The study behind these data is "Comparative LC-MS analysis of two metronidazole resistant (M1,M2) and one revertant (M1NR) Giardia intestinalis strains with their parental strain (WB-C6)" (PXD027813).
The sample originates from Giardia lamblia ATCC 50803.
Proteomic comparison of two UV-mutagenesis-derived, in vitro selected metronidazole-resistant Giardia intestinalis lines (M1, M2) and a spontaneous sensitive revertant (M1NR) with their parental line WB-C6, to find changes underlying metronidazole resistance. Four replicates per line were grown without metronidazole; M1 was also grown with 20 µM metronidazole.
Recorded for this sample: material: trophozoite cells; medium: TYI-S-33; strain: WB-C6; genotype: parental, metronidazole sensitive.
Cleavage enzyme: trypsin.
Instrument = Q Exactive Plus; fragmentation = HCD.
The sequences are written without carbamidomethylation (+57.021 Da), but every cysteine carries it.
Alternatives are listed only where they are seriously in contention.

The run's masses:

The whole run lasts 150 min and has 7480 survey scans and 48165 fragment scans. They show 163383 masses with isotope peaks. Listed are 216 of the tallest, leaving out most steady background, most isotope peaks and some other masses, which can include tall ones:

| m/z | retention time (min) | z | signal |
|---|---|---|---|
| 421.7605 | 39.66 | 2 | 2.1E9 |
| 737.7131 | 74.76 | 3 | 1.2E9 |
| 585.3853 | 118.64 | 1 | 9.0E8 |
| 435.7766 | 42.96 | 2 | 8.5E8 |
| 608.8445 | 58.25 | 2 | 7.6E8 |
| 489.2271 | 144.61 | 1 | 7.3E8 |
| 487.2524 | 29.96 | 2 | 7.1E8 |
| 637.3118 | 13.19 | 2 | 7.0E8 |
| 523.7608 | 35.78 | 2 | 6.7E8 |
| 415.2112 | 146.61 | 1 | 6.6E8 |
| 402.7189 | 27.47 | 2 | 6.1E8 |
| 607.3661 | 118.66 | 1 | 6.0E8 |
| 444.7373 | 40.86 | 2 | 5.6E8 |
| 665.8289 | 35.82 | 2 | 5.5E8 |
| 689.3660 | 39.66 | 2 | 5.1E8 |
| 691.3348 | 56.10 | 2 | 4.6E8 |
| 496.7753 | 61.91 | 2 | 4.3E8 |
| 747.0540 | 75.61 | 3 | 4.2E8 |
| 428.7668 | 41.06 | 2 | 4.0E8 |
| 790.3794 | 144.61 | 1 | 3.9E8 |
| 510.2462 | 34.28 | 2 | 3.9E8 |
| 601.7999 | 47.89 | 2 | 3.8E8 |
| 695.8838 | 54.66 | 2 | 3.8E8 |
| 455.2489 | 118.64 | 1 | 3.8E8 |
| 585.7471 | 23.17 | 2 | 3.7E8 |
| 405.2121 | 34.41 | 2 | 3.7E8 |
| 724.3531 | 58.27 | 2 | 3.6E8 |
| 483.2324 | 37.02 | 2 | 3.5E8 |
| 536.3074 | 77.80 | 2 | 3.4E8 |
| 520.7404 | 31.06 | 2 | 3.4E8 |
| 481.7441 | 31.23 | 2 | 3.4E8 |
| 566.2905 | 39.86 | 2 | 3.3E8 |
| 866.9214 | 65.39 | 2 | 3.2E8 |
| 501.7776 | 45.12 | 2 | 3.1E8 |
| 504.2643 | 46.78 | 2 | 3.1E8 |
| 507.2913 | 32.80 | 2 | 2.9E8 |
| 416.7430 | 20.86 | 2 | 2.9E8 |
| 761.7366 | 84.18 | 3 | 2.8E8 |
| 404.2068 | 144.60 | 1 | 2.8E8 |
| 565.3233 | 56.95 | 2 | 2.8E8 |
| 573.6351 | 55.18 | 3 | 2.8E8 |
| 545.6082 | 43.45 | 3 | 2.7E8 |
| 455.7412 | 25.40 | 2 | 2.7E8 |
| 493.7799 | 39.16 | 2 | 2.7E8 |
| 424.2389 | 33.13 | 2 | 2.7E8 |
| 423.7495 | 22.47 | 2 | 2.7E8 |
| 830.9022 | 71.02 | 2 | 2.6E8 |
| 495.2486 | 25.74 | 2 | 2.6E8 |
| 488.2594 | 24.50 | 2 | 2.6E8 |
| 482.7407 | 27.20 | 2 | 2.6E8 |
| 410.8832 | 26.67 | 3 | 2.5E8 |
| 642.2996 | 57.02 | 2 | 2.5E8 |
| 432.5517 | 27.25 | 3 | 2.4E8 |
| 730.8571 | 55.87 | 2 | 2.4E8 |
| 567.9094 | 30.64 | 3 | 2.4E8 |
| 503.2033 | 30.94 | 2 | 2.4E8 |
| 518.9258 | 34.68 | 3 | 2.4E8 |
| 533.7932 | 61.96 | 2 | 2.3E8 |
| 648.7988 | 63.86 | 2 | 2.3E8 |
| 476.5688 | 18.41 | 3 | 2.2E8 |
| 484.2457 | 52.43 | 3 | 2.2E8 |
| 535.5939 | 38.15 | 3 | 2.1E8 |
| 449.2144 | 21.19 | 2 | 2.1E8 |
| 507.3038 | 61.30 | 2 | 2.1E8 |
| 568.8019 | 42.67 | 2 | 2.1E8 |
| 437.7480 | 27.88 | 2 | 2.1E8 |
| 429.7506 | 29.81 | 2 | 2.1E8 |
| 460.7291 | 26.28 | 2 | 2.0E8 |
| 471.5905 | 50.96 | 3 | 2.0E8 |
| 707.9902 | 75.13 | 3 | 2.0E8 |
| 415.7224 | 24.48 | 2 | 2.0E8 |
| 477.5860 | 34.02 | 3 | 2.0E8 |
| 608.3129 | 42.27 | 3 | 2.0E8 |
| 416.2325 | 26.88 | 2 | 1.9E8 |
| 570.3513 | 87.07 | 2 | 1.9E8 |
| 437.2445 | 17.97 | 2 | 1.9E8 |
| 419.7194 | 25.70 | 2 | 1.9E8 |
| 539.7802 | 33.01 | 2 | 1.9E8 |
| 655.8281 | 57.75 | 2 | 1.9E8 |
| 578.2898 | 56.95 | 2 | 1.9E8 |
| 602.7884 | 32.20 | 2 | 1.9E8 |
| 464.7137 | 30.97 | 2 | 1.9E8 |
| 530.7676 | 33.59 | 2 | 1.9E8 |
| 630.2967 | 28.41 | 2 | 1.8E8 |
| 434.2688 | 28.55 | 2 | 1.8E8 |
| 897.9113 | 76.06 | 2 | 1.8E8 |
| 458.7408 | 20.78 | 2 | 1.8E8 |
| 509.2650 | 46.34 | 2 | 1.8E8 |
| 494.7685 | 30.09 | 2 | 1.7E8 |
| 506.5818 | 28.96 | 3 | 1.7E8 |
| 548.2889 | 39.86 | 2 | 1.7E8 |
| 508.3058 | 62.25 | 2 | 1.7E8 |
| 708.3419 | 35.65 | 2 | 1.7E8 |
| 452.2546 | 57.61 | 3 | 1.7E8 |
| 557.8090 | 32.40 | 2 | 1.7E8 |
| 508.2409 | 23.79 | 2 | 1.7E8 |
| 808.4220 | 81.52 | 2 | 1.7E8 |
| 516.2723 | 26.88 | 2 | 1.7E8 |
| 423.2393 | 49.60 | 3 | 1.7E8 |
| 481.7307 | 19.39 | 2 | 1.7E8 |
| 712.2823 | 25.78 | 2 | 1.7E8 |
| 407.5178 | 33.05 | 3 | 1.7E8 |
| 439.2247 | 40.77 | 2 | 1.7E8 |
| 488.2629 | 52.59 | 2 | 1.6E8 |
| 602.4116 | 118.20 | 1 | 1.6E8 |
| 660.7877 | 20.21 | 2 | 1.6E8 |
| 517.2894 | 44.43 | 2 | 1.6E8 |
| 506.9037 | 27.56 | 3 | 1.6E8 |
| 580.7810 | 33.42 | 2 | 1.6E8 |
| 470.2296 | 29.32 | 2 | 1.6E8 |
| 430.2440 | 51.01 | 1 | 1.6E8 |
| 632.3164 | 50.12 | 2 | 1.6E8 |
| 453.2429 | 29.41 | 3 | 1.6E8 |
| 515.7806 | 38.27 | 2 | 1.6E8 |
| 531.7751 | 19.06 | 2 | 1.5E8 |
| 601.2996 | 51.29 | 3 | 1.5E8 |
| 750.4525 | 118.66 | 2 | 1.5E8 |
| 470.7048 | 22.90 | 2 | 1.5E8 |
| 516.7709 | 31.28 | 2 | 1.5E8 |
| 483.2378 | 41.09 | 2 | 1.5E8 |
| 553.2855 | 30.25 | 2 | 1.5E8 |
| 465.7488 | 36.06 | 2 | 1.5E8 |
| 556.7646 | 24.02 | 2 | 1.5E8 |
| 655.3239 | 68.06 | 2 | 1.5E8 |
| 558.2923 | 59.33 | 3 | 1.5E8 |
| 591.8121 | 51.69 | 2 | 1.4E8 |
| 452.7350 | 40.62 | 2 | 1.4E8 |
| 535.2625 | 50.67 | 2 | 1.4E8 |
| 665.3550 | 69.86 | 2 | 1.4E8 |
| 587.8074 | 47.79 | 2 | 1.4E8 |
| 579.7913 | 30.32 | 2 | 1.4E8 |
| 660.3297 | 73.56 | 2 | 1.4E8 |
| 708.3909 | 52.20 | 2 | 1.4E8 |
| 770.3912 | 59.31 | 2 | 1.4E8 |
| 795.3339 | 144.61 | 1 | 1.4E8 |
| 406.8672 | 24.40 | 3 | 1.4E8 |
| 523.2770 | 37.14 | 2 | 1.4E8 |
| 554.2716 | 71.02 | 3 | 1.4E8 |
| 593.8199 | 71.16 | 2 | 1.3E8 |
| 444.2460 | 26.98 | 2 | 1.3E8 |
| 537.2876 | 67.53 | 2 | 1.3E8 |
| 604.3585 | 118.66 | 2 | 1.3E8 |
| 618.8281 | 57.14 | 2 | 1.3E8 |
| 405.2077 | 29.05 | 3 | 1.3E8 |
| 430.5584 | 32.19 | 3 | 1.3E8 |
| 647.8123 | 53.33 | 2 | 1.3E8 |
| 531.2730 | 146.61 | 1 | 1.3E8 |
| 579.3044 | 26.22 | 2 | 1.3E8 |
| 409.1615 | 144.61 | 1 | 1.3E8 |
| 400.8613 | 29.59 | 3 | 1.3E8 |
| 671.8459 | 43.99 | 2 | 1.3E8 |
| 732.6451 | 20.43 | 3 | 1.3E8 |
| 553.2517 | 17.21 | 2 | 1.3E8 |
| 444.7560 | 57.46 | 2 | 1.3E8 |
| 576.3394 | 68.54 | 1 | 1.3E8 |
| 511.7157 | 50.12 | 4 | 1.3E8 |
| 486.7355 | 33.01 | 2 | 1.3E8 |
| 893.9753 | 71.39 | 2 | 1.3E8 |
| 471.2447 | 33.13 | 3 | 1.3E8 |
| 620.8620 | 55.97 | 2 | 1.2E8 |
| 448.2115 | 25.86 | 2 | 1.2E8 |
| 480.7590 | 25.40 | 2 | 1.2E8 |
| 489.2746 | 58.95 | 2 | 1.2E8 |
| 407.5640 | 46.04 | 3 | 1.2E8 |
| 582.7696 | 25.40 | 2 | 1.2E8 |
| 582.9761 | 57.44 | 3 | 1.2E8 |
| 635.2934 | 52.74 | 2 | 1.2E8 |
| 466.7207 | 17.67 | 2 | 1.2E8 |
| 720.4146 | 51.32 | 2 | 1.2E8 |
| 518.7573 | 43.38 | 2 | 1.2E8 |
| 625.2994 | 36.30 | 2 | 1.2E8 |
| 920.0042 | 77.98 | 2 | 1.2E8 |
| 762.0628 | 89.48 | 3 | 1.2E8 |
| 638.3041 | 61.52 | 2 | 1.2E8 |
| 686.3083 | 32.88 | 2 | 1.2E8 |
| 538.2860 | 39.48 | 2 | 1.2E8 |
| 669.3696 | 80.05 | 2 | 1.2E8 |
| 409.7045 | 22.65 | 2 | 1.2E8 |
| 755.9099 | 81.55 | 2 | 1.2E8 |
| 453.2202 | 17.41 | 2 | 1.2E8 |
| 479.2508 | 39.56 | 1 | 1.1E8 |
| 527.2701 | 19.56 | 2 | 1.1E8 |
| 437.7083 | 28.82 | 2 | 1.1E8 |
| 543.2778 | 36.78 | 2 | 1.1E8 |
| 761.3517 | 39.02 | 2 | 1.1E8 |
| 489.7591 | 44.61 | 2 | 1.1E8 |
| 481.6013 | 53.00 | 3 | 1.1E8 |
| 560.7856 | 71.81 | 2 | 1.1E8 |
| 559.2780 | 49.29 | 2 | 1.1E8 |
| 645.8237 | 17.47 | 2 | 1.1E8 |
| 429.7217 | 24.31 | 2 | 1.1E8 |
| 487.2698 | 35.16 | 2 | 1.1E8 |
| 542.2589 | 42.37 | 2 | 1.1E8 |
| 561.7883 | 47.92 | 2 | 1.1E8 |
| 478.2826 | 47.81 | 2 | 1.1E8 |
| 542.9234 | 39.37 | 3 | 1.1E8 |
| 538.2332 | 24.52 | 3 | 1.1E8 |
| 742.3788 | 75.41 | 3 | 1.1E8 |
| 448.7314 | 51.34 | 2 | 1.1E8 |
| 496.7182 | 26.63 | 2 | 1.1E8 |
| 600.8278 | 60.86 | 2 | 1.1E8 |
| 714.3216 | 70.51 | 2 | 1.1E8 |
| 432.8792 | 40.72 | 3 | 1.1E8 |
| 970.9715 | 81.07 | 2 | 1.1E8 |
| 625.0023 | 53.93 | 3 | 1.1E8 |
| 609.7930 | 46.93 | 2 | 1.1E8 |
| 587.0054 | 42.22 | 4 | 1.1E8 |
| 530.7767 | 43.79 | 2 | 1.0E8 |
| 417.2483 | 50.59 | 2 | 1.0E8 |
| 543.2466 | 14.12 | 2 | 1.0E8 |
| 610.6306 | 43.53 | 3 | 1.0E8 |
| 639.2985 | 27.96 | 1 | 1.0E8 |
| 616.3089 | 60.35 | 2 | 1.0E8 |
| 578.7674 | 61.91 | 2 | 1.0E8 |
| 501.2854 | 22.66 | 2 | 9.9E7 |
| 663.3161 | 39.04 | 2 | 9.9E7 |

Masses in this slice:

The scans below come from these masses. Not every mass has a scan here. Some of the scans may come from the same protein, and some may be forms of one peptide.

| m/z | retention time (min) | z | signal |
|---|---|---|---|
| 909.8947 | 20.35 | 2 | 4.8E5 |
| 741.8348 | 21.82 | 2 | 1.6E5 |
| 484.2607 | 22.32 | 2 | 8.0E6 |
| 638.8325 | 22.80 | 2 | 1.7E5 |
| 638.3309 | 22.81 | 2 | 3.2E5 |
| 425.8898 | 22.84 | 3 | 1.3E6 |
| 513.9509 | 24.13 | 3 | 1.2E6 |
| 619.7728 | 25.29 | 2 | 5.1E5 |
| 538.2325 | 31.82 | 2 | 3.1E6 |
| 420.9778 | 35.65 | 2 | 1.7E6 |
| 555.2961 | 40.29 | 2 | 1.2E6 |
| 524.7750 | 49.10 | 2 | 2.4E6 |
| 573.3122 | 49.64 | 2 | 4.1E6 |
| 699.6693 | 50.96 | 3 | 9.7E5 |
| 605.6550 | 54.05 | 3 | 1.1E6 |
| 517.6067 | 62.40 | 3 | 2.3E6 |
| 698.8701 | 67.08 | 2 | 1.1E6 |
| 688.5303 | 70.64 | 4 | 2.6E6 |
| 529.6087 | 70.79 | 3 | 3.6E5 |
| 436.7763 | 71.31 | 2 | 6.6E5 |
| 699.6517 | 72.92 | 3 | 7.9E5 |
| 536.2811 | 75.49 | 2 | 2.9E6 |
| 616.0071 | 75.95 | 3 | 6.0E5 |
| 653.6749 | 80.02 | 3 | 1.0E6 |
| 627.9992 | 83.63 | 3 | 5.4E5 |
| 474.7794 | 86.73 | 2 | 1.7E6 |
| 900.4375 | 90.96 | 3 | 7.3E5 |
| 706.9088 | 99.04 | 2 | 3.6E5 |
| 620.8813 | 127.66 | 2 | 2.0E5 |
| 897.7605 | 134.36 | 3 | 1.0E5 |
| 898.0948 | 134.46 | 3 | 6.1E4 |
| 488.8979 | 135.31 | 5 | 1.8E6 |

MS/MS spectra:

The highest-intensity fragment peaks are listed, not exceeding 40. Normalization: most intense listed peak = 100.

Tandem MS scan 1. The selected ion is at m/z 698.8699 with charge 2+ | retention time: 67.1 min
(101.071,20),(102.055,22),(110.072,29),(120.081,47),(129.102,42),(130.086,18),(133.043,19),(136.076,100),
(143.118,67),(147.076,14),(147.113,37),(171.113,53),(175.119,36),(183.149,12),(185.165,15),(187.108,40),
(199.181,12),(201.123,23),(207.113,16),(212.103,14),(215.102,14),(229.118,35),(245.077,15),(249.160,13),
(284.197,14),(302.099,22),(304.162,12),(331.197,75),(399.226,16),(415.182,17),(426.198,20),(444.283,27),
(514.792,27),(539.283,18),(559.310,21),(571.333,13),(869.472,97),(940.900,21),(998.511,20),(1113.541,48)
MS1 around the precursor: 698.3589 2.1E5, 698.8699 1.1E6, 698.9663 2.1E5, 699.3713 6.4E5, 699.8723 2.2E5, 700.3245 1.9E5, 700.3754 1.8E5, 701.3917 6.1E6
Likeliest peptide: GLIDEPNVDLPSK
Certainty: confident, 99%
Alternatives: none close
Protein: Ankyrin repeat protein 1 (GL50803_006542, A8B349)
What each peak is: y8 at 869.47; y3 at 331.20; a2 at 143.12; b2 at 171.11; y10 at 1113.54; y1-H2O at 129.10; internal-VD-CO at 187.11; y1 at 147.11; internal-ID at 229.12; y4 at 444.28; internal-ID-CO at 201.12; E immonium at 102.06; y5 at 559.31; internal-PNVD at 426.20; y9 at 998.51; y1-NH3 at 130.09; internal-PNVDL at 539.28; b4 at 399.23; internal-DE at 245.08; b3 at 284.20; internal-VD at 215.10; internal-PN at 212.10

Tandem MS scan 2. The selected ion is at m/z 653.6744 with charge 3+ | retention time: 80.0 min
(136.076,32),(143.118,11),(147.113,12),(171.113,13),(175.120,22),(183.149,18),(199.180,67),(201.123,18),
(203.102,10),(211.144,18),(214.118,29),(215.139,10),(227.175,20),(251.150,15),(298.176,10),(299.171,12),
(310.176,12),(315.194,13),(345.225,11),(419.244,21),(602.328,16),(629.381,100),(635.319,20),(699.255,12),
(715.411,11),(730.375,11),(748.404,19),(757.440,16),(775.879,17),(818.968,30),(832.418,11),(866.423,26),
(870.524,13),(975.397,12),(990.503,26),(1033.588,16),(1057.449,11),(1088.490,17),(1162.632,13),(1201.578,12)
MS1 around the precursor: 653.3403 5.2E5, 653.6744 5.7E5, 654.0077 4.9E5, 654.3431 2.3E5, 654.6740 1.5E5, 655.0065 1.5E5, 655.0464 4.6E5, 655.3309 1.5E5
Likeliest peptide: LLDSTEHEYLQPILMR at M+1
Certainty: confident, 99%
Alternatives: none close
Protein: Uncharacterized protein (GL50803_004266, A8BUI2)
What each peak is: y5 at 629.38; a2 at 199.18; Y immonium at 136.08; y14²⁺ at 866.42; y1 at 175.12; y3 at 419.24; b2 at 227.18; internal-PI-CO at 183.15; internal-PI at 211.14; b9 at 1088.49; y8 at 1033.59; y6 at 757.44; y9 at 1162.63; y7 at 870.52; y5²⁺ at 315.19; b10 at 1201.58

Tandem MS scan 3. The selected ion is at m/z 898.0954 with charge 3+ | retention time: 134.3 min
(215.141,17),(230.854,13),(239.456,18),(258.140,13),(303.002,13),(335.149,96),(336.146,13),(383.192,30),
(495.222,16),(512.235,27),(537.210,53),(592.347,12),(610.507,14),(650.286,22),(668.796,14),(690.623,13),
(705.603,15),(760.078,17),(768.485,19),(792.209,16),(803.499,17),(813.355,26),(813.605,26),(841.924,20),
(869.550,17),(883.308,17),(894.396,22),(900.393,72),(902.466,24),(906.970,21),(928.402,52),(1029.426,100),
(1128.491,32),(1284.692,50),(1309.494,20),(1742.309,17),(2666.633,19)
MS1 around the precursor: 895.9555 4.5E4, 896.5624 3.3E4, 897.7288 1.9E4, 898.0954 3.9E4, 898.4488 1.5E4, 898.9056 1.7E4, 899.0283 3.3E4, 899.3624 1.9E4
Likeliest peptide: ELALYNSIPGLDEFVESYISDCR at M+2
Certainty: fairly confident, 90%
Alternatives: none close
Protein: Uncharacterized protein (GL50803_004266, A8BUI2)
What each peak is: y8 at 1029.43; y2 at 335.15; y7 at 900.39; y4 at 537.21; y9 at 1128.49; internal-PGLD at 383.19; internal-PGLDE at 512.24; y6 at 813.36; y5 at 650.29; a2 at 215.14

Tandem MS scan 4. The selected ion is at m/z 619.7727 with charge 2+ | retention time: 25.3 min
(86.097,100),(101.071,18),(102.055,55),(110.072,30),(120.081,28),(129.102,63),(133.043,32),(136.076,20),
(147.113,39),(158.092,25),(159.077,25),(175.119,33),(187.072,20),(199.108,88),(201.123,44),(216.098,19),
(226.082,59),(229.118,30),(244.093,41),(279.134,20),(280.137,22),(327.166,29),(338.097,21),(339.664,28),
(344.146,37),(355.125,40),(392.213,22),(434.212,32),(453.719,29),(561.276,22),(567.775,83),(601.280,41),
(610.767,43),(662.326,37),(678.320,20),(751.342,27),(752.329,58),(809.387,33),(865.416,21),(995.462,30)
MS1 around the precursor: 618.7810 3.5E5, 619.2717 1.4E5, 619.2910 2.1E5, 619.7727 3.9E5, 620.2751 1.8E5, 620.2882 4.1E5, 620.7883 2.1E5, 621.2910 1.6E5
Likeliest peptide: QDADFTNSANR
Certainty: confident, 99%
Alternatives: none close
Protein: Ankyrin repeat protein 2 (GL50803_0016227, A8B4D8)
What each peak is: b2-H2O at 226.08; prec-H2O²⁺ at 610.77; b2 at 244.09; y6 at 662.33; y7 at 809.39; y1 at 175.12; y9 at 995.46; F immonium at 120.08; y1-NH3 at 158.09; y5 at 561.28; a2 at 216.10; a1 at 101.07

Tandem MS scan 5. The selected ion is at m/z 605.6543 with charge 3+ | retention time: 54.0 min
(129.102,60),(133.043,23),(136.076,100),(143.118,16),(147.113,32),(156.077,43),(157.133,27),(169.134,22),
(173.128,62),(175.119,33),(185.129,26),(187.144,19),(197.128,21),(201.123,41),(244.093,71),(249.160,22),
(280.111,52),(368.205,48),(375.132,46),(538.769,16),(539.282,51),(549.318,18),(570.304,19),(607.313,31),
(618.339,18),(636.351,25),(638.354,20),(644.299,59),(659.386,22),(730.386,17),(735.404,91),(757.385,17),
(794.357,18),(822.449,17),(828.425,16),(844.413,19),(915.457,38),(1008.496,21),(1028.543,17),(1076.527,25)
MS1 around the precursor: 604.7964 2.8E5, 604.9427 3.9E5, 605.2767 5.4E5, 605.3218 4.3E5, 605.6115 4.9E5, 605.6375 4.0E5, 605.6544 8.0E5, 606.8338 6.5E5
Likeliest peptide: QVHAISLESNPVYQTK at M+1
Certainty: fairly confident, 90%
Alternatives: none close
Protein: Uncharacterized protein (GL50803_004266, A8BUI2)
What each peak is: Y immonium at 136.08; y6 at 735.40; y1-H2O at 129.10; y4 at 539.28; y6²⁺ at 368.21; y1 at 147.11; b6 at 636.35; y5 at 638.35; b6-H2O at 618.34; b5 at 549.32

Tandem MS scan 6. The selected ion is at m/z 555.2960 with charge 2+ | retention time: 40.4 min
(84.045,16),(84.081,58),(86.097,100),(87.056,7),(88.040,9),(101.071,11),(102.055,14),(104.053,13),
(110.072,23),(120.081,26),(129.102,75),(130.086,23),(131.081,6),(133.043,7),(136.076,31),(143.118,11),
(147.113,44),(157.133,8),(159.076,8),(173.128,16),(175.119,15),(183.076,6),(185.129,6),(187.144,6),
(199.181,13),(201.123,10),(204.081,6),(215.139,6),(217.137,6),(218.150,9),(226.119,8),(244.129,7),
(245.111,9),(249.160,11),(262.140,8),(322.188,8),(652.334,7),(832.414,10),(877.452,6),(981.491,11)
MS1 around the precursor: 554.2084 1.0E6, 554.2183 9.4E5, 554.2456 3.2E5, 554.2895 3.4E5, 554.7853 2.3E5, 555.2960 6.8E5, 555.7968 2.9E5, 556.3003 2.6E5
Likeliest peptide: KSDFSDVLAK
Certainty: fairly confident, 90%
Alternatives: none close
Protein: Uncharacterized protein (GL50803_004266, A8BUI2)
What each peak is: L/I immonium at 86.10; y1-H2O at 129.10; K-NH3 immonium at 84.08; y1 at 147.11; F immonium at 120.08; y1-NH3 at 130.09; y9 at 981.49; y2-NH3 at 201.12; y2 at 218.15; D immonium at 88.04

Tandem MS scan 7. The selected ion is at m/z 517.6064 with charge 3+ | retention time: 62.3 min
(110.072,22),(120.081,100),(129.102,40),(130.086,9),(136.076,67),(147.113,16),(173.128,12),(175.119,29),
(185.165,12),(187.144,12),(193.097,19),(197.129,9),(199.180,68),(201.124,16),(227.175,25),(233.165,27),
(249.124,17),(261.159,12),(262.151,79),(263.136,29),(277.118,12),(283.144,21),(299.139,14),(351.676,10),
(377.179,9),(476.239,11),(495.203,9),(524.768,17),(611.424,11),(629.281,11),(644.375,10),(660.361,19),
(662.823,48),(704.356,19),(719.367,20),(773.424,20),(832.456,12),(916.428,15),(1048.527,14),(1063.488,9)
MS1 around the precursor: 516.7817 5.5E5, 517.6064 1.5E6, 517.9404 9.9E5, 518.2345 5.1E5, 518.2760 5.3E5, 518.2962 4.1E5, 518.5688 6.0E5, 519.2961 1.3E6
Likeliest peptide: ILFESEKDIVDSR
Certainty: confident, 99%
Alternatives: none close
Protein: Ankyrin repeat protein 2 (GL50803_0016227, A8B4D8)
What each peak is: F immonium at 120.08; y2 at 262.15; a2 at 199.18; y11²⁺ at 662.82; y1 at 175.12; internal-LF-CO at 233.17; b2 at 227.18; b6 at 719.37; y6 at 704.36; internal-FE-CO at 249.12; y9²⁺ at 524.77; y9 at 1048.53; internal-FE at 277.12; internal-LF at 261.16; y7 at 832.46; y3 at 377.18

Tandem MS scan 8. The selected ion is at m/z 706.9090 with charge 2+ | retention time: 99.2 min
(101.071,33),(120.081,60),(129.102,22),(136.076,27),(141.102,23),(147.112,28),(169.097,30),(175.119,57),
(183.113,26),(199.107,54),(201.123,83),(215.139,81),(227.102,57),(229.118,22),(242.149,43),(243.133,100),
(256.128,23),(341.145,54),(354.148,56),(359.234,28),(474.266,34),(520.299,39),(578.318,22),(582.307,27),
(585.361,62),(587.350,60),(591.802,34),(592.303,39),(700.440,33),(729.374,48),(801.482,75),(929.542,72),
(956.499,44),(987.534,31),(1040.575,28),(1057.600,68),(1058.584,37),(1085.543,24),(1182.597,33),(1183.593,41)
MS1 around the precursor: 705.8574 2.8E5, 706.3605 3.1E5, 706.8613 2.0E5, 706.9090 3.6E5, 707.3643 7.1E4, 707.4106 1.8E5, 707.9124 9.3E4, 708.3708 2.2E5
Likeliest peptide: ELIQQTIIDALR
Certainty: confident, 99%
Alternatives: none close
Protein: Uncharacterized protein (GL50803_004266, A8BUI2)
What each peak is: b2 at 243.13; a2 at 215.14; y7 at 801.48; y8 at 929.54; y9 at 1057.60; y5 at 587.35; y1 at 175.12; y9-H2O²⁺ at 520.30; y4 at 474.27; Q immonium at 101.07; y6 at 700.44; y9-NH3 at 1040.58

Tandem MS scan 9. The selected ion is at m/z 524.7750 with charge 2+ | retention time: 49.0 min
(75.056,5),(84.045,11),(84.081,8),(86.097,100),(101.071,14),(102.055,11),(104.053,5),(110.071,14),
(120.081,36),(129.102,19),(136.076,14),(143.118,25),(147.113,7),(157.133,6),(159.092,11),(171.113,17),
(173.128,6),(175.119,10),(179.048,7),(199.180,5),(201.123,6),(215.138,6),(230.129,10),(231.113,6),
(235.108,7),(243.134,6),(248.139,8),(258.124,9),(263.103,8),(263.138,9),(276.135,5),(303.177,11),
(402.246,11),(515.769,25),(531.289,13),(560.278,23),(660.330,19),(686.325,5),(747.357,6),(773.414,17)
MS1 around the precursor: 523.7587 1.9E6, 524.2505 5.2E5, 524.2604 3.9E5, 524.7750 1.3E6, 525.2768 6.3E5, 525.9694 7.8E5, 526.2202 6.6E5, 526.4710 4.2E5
Likeliest peptide: QFIEEVAGR
Certainty: confident, 99%
Alternatives: none close
Protein: Uncharacterized protein (GL50803_004266, A8BUI2)
What each peak is: L/I immonium at 86.10; F immonium at 120.08; prec-H2O²⁺ at 515.77; internal-VA-CO at 143.12; y6 at 660.33; internal-VA at 171.11; y7 at 773.41; a1 at 101.07; y5 at 531.29; y4 at 402.25; E immonium at 102.06; y3 at 303.18; E-H2O immonium at 84.05; y1 at 175.12; b2-H2O at 258.12; a2 at 248.14; internal-IE at 243.13; internal-IE-CO at 215.14; b2 at 276.14

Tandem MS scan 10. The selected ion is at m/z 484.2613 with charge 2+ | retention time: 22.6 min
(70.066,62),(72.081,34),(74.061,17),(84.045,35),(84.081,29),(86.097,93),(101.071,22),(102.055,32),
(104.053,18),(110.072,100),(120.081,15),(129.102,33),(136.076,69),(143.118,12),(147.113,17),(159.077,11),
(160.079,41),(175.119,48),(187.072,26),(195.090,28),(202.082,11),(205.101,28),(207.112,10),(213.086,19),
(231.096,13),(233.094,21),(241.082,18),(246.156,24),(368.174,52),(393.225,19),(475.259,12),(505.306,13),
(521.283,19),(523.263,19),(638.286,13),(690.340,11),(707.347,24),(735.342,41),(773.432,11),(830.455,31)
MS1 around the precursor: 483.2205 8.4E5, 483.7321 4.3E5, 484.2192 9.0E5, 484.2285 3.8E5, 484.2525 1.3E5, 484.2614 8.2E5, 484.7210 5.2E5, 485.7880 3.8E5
Likeliest peptide: unassigned

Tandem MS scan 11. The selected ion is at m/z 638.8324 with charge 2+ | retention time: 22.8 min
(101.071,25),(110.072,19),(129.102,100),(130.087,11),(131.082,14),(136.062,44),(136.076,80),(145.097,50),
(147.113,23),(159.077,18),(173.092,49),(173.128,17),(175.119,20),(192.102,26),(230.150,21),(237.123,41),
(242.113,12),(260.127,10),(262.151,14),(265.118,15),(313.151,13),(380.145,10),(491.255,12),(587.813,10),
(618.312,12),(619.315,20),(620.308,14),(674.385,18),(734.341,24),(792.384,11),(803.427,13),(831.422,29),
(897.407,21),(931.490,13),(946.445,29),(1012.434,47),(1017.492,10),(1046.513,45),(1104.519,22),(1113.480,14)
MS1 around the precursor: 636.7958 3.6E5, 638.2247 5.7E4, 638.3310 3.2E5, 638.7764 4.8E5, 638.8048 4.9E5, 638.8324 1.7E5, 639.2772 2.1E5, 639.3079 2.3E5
Likeliest peptide: TKDQEAELVSR at M+1
Certainty: confident, 99%
Alternatives: none close
Protein: Ankyrin repeat protein 1 (GL50803_006542, A8B349)
What each peak is: y9 at 1046.51; Q immonium at 101.07; b2 at 230.15; y1 at 175.12; y6 at 674.39; y2 at 262.15; y8 at 931.49; y7 at 803.43; y10²⁺ at 587.81

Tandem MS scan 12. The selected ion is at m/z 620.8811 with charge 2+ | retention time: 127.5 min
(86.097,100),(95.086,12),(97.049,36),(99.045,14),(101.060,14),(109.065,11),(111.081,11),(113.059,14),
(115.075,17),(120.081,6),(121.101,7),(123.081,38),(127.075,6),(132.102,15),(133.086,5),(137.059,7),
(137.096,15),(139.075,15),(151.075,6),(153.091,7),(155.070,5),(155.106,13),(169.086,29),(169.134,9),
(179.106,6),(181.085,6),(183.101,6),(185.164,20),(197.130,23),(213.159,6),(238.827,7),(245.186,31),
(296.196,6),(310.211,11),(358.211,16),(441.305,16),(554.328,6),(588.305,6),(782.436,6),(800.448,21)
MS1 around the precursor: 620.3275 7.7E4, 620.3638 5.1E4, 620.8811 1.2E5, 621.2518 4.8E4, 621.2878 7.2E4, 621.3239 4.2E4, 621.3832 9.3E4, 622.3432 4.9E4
Likeliest peptide: VITEPFLPVLL
Certainty: leaning, 75%
Alternatives: something else - doubtful, 25%
Protein: Uncharacterized protein (GL50803_004266, A8BUI2), if the peptide is right
What each peak is: L/I immonium at 86.10; y2 at 245.19; b7 at 800.45; a2 at 185.16; internal-PFL at 358.21; y4 at 441.31; y1 at 132.10; internal-LPV at 310.21; b7-H2O at 782.44; b3-H2O at 296.20; b2 at 213.16; F immonium at 120.08

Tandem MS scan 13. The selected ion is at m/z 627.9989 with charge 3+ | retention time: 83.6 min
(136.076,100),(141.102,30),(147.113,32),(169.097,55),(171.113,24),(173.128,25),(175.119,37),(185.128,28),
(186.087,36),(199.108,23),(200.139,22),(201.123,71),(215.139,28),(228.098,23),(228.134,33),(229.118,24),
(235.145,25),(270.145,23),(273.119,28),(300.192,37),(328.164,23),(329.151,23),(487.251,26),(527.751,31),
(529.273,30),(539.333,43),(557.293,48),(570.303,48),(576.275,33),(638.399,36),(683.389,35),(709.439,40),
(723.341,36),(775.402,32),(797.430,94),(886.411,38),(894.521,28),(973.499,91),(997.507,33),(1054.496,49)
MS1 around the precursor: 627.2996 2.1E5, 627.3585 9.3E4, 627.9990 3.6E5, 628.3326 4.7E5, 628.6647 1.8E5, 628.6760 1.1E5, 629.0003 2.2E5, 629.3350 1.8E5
Likeliest peptide: GGASPATFADLNAAVAAHLK
Certainty: fairly confident, 90%
Alternatives: none close
Protein: Uncharacterized protein (GL50803_004266, A8BUI2)
What each peak is: y5 at 539.33; y7 at 709.44; y6 at 638.40; b3 at 186.09; y1 at 147.11; y9 at 894.52; b4 at 273.12

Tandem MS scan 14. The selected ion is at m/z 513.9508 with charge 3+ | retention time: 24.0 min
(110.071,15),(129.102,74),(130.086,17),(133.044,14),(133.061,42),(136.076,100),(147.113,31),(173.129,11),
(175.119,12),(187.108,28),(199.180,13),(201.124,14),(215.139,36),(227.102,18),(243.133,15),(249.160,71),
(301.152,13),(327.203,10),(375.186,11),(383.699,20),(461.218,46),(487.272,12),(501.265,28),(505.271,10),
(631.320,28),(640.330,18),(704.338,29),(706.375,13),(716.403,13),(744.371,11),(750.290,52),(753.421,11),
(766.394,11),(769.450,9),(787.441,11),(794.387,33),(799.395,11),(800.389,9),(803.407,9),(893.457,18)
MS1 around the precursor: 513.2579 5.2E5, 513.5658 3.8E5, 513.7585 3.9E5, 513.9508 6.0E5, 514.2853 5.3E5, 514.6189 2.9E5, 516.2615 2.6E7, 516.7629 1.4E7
Likeliest peptide: KPEVADLASKPEQK
Certainty: fairly confident, 90%
Alternatives: none close
Protein: Uncharacterized protein (GL50803_004266, A8BUI2)
What each peak is: y1-H2O at 129.10; y1 at 147.11; y4 at 501.27; b6 at 640.33; b9-H2O at 893.46; y1-NH3 at 130.09; y13²⁺ at 706.38; y6 at 716.40; y7 at 787.44; b7 at 753.42; a3 at 327.20

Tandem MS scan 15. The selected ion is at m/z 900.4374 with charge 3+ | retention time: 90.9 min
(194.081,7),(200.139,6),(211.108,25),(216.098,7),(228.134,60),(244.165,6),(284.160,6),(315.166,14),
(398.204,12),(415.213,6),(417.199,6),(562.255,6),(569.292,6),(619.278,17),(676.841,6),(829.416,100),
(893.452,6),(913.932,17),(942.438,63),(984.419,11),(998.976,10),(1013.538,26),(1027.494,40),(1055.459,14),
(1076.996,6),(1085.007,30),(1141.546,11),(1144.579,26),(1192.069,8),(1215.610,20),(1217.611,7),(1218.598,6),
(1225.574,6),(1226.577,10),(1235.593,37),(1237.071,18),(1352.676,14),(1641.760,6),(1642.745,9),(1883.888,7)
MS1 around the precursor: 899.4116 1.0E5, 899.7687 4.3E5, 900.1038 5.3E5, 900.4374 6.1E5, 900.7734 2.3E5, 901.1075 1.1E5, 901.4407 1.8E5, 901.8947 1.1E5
Likeliest peptide: VQSTLDGIGPDFDHAMLAPLGGSNER at M+2
Certainty: confident, 99%
Alternatives: none close
Protein: Uncharacterized protein (GL50803_004266, A8BUI2)
What each peak is: y8 at 829.42; y18²⁺ at 942.44; b2 at 228.13; y20²⁺ at 1027.49; y24²⁺ at 1235.59; y21²⁺ at 1085.01; y11 at 1144.58; y10 at 1013.54; b2-NH3 at 211.11; y12 at 1215.61; y6 at 619.28; y17²⁺ at 913.93; b3 at 315.17; y13 at 1352.68; b4-H2O at 398.20; y22²⁺ at 1141.55; y24-H2O²⁺ at 1226.58; y19²⁺ at 998.98; y23²⁺ at 1192.07; y18 at 1883.89; internal-QS at 216.10; y13²⁺ at 676.84; internal-STLD at 417.20; a2 at 200.14; y8²⁺ at 415.21; y5 at 562.26

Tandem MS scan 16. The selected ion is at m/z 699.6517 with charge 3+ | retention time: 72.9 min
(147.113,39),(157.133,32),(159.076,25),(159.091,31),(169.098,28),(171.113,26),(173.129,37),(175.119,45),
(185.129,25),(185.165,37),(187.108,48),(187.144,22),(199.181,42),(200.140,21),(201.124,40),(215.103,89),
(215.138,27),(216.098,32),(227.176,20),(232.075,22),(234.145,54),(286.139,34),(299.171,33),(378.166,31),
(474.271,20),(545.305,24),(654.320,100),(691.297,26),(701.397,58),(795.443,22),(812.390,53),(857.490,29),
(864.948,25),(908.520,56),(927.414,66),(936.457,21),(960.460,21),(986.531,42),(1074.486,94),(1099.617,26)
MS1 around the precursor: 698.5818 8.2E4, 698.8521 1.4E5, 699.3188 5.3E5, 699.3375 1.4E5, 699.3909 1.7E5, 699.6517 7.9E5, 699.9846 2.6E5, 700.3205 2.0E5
Likeliest peptide: VDACFTTNIFDSAPHADSK at M+1
Certainty: fairly confident, 90%
Alternatives: none close
Protein: Uncharacterized protein (GL50803_004266, A8BUI2)
What each peak is: y6 at 654.32; y10 at 1074.49; b2 at 215.10; y9 at 927.41; y2 at 234.15; y8 at 812.39; a2 at 187.11; y1 at 147.11; b3 at 286.14

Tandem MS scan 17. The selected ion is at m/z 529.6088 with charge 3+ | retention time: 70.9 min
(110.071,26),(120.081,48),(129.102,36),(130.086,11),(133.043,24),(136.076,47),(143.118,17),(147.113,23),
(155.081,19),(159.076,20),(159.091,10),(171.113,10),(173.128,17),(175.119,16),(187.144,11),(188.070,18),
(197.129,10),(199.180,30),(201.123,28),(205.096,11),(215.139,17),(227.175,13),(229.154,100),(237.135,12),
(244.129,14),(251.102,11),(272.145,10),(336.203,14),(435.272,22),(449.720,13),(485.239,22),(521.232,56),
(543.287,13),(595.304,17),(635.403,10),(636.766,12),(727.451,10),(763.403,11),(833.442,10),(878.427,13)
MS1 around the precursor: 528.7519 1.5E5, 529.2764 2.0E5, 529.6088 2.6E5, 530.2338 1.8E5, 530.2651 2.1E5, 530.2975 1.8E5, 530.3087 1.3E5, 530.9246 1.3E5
Likeliest peptide: HVVVCLDCLETLK at M+1
Certainty: confident, 99%
Alternatives: none close
Protein: Ankyrin repeat protein 2 (GL50803_0016227, A8B4D8)
What each peak is: y1-H2O at 129.10; H immonium at 110.07; C(cam) immonium at 133.04; y1 at 147.11; b4 at 435.27; b5 at 595.30; b3 at 336.20; y7 at 878.43; b2 at 237.14; y6 at 763.40; y1-NH3 at 130.09

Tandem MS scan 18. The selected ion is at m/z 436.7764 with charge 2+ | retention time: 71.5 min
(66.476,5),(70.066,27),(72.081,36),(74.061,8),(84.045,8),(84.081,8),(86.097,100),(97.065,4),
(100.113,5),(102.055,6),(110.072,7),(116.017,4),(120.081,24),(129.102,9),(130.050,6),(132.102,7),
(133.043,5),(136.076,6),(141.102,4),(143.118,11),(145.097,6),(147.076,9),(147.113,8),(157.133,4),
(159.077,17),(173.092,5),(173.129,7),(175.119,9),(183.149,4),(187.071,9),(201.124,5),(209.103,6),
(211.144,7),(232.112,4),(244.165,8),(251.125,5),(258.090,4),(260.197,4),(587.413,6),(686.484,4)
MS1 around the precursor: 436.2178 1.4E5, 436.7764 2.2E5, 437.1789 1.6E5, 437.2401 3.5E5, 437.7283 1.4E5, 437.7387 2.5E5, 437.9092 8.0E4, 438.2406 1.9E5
Likeliest peptide: DAVTLLLK
Certainty: fairly confident, 95%
Alternatives: none close
Protein: Ankyrin repeat protein 2 (GL50803_0016227, A8B4D8)
What each peak is: L/I immonium at 86.10; V immonium at 72.08; a2 at 159.08; b2 at 187.07; y1-H2O at 129.10; T immonium at 74.06; K-NH3 immonium at 84.08; y1 at 147.11; internal-VT-CO at 173.13; y5 at 587.41; internal-VT at 201.12; y6 at 686.48; y2 at 260.20

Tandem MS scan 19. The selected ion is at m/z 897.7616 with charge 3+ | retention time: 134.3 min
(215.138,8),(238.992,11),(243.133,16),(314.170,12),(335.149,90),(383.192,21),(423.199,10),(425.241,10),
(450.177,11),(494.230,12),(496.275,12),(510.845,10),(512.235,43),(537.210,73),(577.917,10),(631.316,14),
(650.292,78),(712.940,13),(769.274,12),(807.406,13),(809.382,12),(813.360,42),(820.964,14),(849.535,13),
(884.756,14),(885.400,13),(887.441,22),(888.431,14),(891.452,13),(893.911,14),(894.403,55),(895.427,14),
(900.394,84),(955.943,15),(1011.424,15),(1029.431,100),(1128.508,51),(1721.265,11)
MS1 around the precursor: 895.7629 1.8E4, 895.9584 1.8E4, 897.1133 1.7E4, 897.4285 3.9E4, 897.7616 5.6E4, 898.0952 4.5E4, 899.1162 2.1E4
Likeliest peptide: ELALYNSIPGLDEFVESYISDCR at M+1
Certainty: confident, 98%
Alternatives: none close
Protein: Uncharacterized protein (GL50803_004266, A8BUI2)
What each peak is: y8 at 1029.43; y2 at 335.15; y7 at 900.39; y5 at 650.29; y4 at 537.21; y9 at 1128.51; internal-PGLDE at 512.24; y6 at 813.36; b8-NH3 at 887.44; internal-PGLD at 383.19; b2 at 243.13; y8-H2O at 1011.42; y15²⁺ at 893.91; y15-NH3²⁺ at 885.40; b3 at 314.17; y3 at 450.18; a2 at 215.14

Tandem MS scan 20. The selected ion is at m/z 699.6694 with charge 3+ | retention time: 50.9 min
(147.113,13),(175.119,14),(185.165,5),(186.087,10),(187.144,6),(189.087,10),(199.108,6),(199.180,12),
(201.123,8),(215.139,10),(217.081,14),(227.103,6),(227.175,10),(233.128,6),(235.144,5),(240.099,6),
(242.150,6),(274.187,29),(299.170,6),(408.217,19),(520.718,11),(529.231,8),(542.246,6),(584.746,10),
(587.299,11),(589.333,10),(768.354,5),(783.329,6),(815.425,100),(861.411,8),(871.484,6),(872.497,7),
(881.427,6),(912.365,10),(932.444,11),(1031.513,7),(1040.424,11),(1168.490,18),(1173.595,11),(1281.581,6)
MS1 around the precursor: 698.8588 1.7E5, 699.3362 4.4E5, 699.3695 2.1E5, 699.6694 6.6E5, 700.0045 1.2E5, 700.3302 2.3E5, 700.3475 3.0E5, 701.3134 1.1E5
Likeliest peptide: SEAQHTEEQQIPESLDVR at M+1
Certainty: confident, 99%
Alternatives: none close
Protein: Ankyrin repeat protein 1 (GL50803_006542, A8B349)
What each peak is: y7 at 815.43; y2 at 274.19; y7²⁺ at 408.22; b10 at 1168.49; y1 at 175.12; b2 at 217.08; b9²⁺ at 520.72; b9 at 1040.42; b8 at 912.37; a2 at 189.09; b10²⁺ at 584.75; y5 at 589.33; internal-SL at 201.12; b7 at 783.33; internal-PE at 227.10; internal-QI at 242.15; internal-PESLD at 542.25; internal-PE-CO at 199.11; b11 at 1281.58

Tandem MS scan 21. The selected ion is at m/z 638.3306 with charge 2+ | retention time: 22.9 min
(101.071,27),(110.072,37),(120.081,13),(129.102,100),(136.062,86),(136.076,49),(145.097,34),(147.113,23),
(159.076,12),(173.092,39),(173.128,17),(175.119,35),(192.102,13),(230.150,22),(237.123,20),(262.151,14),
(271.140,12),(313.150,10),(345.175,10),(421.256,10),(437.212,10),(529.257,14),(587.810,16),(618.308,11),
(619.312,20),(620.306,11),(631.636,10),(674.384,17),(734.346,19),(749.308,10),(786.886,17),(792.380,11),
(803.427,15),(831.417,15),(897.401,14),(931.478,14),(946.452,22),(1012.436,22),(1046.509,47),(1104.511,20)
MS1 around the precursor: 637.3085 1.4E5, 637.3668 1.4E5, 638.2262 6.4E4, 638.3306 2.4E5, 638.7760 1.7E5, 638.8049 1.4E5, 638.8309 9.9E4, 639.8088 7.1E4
Likeliest peptide: TKDQEAELVSR
Certainty: confident, 99%
Alternatives: none close
Protein: Ankyrin repeat protein 1 (GL50803_006542, A8B349)
What each peak is: y9 at 1046.51; y1 at 175.12; Q immonium at 101.07; b2 at 230.15; y6 at 674.38; y10²⁺ at 587.81; y7 at 803.43; y8 at 931.48; y2 at 262.15; b3 at 345.18

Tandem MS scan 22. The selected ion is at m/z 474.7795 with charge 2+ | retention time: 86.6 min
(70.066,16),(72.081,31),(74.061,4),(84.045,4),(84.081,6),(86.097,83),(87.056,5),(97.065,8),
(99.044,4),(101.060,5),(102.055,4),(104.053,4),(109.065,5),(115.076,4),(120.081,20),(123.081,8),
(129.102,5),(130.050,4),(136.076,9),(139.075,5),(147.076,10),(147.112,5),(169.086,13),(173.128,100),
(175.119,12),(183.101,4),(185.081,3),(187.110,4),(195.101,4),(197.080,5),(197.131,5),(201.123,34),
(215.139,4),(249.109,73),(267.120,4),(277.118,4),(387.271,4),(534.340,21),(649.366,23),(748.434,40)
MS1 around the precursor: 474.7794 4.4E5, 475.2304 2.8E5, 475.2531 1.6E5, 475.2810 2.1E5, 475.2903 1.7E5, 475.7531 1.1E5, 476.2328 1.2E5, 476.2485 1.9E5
Likeliest peptide: SIVDFLVR
Certainty: confident, 99%
Alternatives: none close
Protein: Ankyrin repeat protein 2 (GL50803_0016227, A8B4D8)
What each peak is: a2 at 173.13; L/I immonium at 86.10; y6 at 748.43; b2 at 201.12; V immonium at 72.08; y5 at 649.37; y4 at 534.34; F immonium at 120.08; y1 at 175.12; y3 at 387.27

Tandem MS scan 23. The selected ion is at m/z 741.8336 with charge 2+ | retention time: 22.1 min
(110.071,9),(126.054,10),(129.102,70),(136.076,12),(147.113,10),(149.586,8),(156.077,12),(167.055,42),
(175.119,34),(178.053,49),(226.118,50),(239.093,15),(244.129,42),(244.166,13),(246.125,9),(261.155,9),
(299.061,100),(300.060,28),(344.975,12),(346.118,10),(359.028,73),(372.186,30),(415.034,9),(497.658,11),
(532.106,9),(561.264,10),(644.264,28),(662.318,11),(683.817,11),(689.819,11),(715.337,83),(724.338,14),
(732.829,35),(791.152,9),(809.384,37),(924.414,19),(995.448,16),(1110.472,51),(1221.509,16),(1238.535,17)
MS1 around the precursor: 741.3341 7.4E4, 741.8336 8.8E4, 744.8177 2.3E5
Likeliest peptide: DKQDADFTNSANR at M+1
Certainty: confident, 99%
Alternatives: none close
Protein: Ankyrin repeat protein 2 (GL50803_0016227, A8B4D8)
What each peak is: y10 at 1110.47; b2-H2O at 226.12; b2 at 244.13; y7 at 809.38; y1 at 175.12; b3 at 372.19; y8 at 924.41; y11 at 1238.54; y9 at 995.45; y11-NH3 at 1221.51; y6 at 662.32; y12²⁺ at 683.82; y5 at 561.26

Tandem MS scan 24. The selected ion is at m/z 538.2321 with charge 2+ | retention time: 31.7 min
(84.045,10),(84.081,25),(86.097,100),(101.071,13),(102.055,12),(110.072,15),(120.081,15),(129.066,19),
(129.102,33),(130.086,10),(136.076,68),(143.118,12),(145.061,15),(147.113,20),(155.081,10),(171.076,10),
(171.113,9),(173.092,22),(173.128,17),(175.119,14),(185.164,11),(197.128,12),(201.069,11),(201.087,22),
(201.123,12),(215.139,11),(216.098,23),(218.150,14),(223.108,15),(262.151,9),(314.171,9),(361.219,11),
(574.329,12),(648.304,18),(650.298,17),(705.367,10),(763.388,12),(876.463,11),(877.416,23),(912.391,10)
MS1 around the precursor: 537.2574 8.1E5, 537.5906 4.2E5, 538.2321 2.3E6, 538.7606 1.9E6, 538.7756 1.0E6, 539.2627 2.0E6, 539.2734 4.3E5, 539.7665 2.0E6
Likeliest peptide: YSDFETDAK
Certainty: fairly confident, 90%
Alternatives: none close
Protein: Ankyrin repeat protein 1 (GL50803_006542, A8B349)
What each peak is: Y immonium at 136.08; y1-H2O at 129.10; K-NH3 immonium at 84.08; y1 at 147.11; a2 at 223.11; F immonium at 120.08; y2 at 218.15; E immonium at 102.06; y2-NH3 at 201.12; y8 at 912.39; y1-NH3 at 130.09; E-H2O immonium at 84.05

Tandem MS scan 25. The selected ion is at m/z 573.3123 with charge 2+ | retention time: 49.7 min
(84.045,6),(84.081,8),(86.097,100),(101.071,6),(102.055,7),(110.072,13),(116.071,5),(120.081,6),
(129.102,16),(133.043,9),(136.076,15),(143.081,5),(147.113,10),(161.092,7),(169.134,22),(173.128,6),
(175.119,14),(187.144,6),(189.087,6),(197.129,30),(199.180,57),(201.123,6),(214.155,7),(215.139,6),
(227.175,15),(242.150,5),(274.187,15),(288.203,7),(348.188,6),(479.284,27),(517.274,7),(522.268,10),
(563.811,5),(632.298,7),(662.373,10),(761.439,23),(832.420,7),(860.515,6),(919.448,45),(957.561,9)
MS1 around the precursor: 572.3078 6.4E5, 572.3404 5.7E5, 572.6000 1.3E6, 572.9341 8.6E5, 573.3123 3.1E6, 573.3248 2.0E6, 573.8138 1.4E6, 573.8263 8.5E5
Likeliest peptide: LISSLDQDVR
Certainty: confident, 99%
Alternatives: none close
Protein: Uncharacterized protein (GL50803_004266, A8BUI2)
What each peak is: L/I immonium at 86.10; a2 at 199.18; y8 at 919.45; y2 at 274.19; b2 at 227.18; y1 at 175.12; y5 at 632.30; y4 at 517.27; y7 at 832.42; internal-IS-CO at 173.13; Q immonium at 101.07; Q-NH3 immonium at 84.05; internal-IS at 201.12

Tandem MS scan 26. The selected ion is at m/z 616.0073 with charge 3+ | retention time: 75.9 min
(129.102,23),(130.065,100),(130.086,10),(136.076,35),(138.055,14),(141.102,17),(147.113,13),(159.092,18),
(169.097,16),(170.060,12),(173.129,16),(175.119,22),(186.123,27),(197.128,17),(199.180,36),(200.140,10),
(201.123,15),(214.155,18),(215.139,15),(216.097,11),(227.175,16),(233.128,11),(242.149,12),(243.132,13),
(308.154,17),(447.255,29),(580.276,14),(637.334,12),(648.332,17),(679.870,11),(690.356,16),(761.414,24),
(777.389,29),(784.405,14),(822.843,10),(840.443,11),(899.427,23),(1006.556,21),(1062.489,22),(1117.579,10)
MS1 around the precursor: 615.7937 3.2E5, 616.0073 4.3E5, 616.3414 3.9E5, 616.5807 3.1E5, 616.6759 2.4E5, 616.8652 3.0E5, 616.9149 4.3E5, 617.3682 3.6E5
Likeliest peptide: QIVFLQDQLLESEKR
Certainty: fairly confident, 90%
Alternatives: none close
Protein: Ankyrin repeat protein 1 (GL50803_006542, A8B349)
What each peak is: y6 at 761.41; y1 at 175.12; a2 at 214.16; y5 at 648.33; b2 at 242.15; y11²⁺ at 679.87; y9 at 1117.58

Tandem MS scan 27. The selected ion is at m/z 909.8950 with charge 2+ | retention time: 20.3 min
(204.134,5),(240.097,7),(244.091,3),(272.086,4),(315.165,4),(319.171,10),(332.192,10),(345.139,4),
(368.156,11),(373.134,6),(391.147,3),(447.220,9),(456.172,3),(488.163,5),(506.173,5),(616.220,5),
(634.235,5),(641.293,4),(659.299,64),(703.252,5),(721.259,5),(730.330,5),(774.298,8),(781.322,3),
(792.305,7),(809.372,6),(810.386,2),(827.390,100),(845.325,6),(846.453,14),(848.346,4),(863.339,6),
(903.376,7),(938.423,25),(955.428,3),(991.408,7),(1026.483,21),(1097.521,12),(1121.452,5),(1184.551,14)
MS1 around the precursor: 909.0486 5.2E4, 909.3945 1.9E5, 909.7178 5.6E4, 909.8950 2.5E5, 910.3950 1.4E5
Likeliest peptide: DSSTDQSAAQPAPDDQGK at M+1
Certainty: confident, 99%
Alternatives: none close
Protein: Ankyrin repeat protein 1 (GL50803_006542, A8B349)
What each peak is: y8 at 827.39; y6 at 659.30; y9-NH3 at 938.42; y10 at 1026.48; y12 at 1184.55; y11 at 1097.52; y3 at 332.19; y4 at 447.22; b8-H2O at 774.30; b8 at 792.31; b10 at 991.41; b9-H2O at 845.33; b4-H2O at 373.13; b9 at 863.34; y8-H2O at 809.37; y7 at 730.33; b7 at 721.26; y2 at 204.13; b5 at 506.17; b5-H2O at 488.16; b6 at 634.24; b7-H2O at 703.25; b6-H2O at 616.22; y3-NH3 at 315.17; y6-H2O at 641.29; b3-H2O at 272.09; internal-TDQ at 345.14; internal-PDDQ at 456.17; b4 at 391.15; internal-DQ at 244.09

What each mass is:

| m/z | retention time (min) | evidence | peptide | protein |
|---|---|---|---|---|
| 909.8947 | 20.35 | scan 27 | DSSTDQSAAQPAPDDQGK at M+1 | Ankyrin repeat protein 1 (A8B349) |
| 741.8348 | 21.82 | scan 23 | DKQDADFTNSANR at M+1 | Ankyrin repeat protein 2 (A8B4D8) |
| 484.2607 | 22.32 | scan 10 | not assigned | - |
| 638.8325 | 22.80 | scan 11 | TKDQEAELVSR at M+1 | Ankyrin repeat protein 1 (A8B349) |
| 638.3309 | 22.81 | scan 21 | TKDQEAELVSR | Ankyrin repeat protein 1 (A8B349) |
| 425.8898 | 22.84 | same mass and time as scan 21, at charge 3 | TKDQEAELVSR | Ankyrin repeat protein 1 (A8B349) |
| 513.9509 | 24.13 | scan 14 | KPEVADLASKPEQK | Uncharacterized protein (A8BUI2) |
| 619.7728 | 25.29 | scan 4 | QDADFTNSANR | Ankyrin repeat protein 2 (A8B4D8) |
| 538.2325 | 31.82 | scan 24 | YSDFETDAK | Ankyrin repeat protein 1 (A8B349) |
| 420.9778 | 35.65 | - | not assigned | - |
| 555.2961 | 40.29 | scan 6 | KSDFSDVLAK | Uncharacterized protein (A8BUI2) |
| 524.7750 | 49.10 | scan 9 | QFIEEVAGR | Uncharacterized protein (A8BUI2) |
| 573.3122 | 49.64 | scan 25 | LISSLDQDVR | Uncharacterized protein (A8BUI2) |
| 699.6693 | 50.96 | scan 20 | SEAQHTEEQQIPESLDVR at M+1 | Ankyrin repeat protein 1 (A8B349) |
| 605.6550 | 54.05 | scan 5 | QVHAISLESNPVYQTK at M+1 | Uncharacterized protein (A8BUI2) |
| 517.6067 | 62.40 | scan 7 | ILFESEKDIVDSR | Ankyrin repeat protein 2 (A8B4D8) |
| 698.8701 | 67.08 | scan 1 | GLIDEPNVDLPSK | Ankyrin repeat protein 1 (A8B349) |
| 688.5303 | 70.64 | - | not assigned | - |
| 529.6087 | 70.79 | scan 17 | HVVVCLDCLETLK at M+1 | Ankyrin repeat protein 2 (A8B4D8) |
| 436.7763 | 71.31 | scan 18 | DAVTLLLK | Ankyrin repeat protein 2 (A8B4D8) |
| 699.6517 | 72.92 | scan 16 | VDACFTTNIFDSAPHADSK at M+1 | Uncharacterized protein (A8BUI2) |
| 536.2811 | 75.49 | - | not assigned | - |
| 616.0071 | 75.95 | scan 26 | QIVFLQDQLLESEKR | Ankyrin repeat protein 1 (A8B349) |
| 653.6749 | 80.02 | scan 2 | LLDSTEHEYLQPILMR at M+1 | Uncharacterized protein (A8BUI2) |
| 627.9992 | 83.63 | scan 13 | GGASPATFADLNAAVAAHLK | Uncharacterized protein (A8BUI2) |
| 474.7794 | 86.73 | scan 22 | SIVDFLVR | Ankyrin repeat protein 2 (A8B4D8) |
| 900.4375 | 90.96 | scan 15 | VQSTLDGIGPDFDHAMLAPLGGSNER at M+2 | Uncharacterized protein (A8BUI2) |
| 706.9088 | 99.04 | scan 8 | ELIQQTIIDALR | Uncharacterized protein (A8BUI2) |
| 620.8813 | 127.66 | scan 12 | VITEPFLPVLL (uncertain) | Uncharacterized protein (A8BUI2), if the peptide is right |
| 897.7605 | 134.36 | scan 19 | ELALYNSIPGLDEFVESYISDCR at M+1 | Uncharacterized protein (A8BUI2) |
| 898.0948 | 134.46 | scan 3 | ELALYNSIPGLDEFVESYISDCR at M+2 | Uncharacterized protein (A8BUI2) |
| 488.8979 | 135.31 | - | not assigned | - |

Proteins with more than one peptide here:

- Scans 1, 11, 20, 21, 24, 26 and 27: 6 peptides of Ankyrin repeat protein 1 (GL50803_006542, A8B349). These scans cover residues 109-117, 211-228, 323-333, 367-384, 403-417 and 575-587 of its 938 residues.
- Scans 2, 3, 5, 6, 8, 9, 13, 14, 15, 16, 19 and 25: 11 peptides of Uncharacterized protein (GL50803_004266, A8BUI2). These scans cover residues 3-12, 103-128, 387-406, 431-440, 507-522, 679-690, 721-739, 860-868, 936-951, 970-992 and 1044-1057 of its 1086 residues. Scan 12 may belong here too.
- Scans 4, 7, 17, 18, 22 and 23: 6 peptides of Ankyrin repeat protein 2 (GL50803_0016227, A8B4D8). These scans cover residues 56-68, 114-121, 344-351, 402-414 and 453-465 of its 485 residues.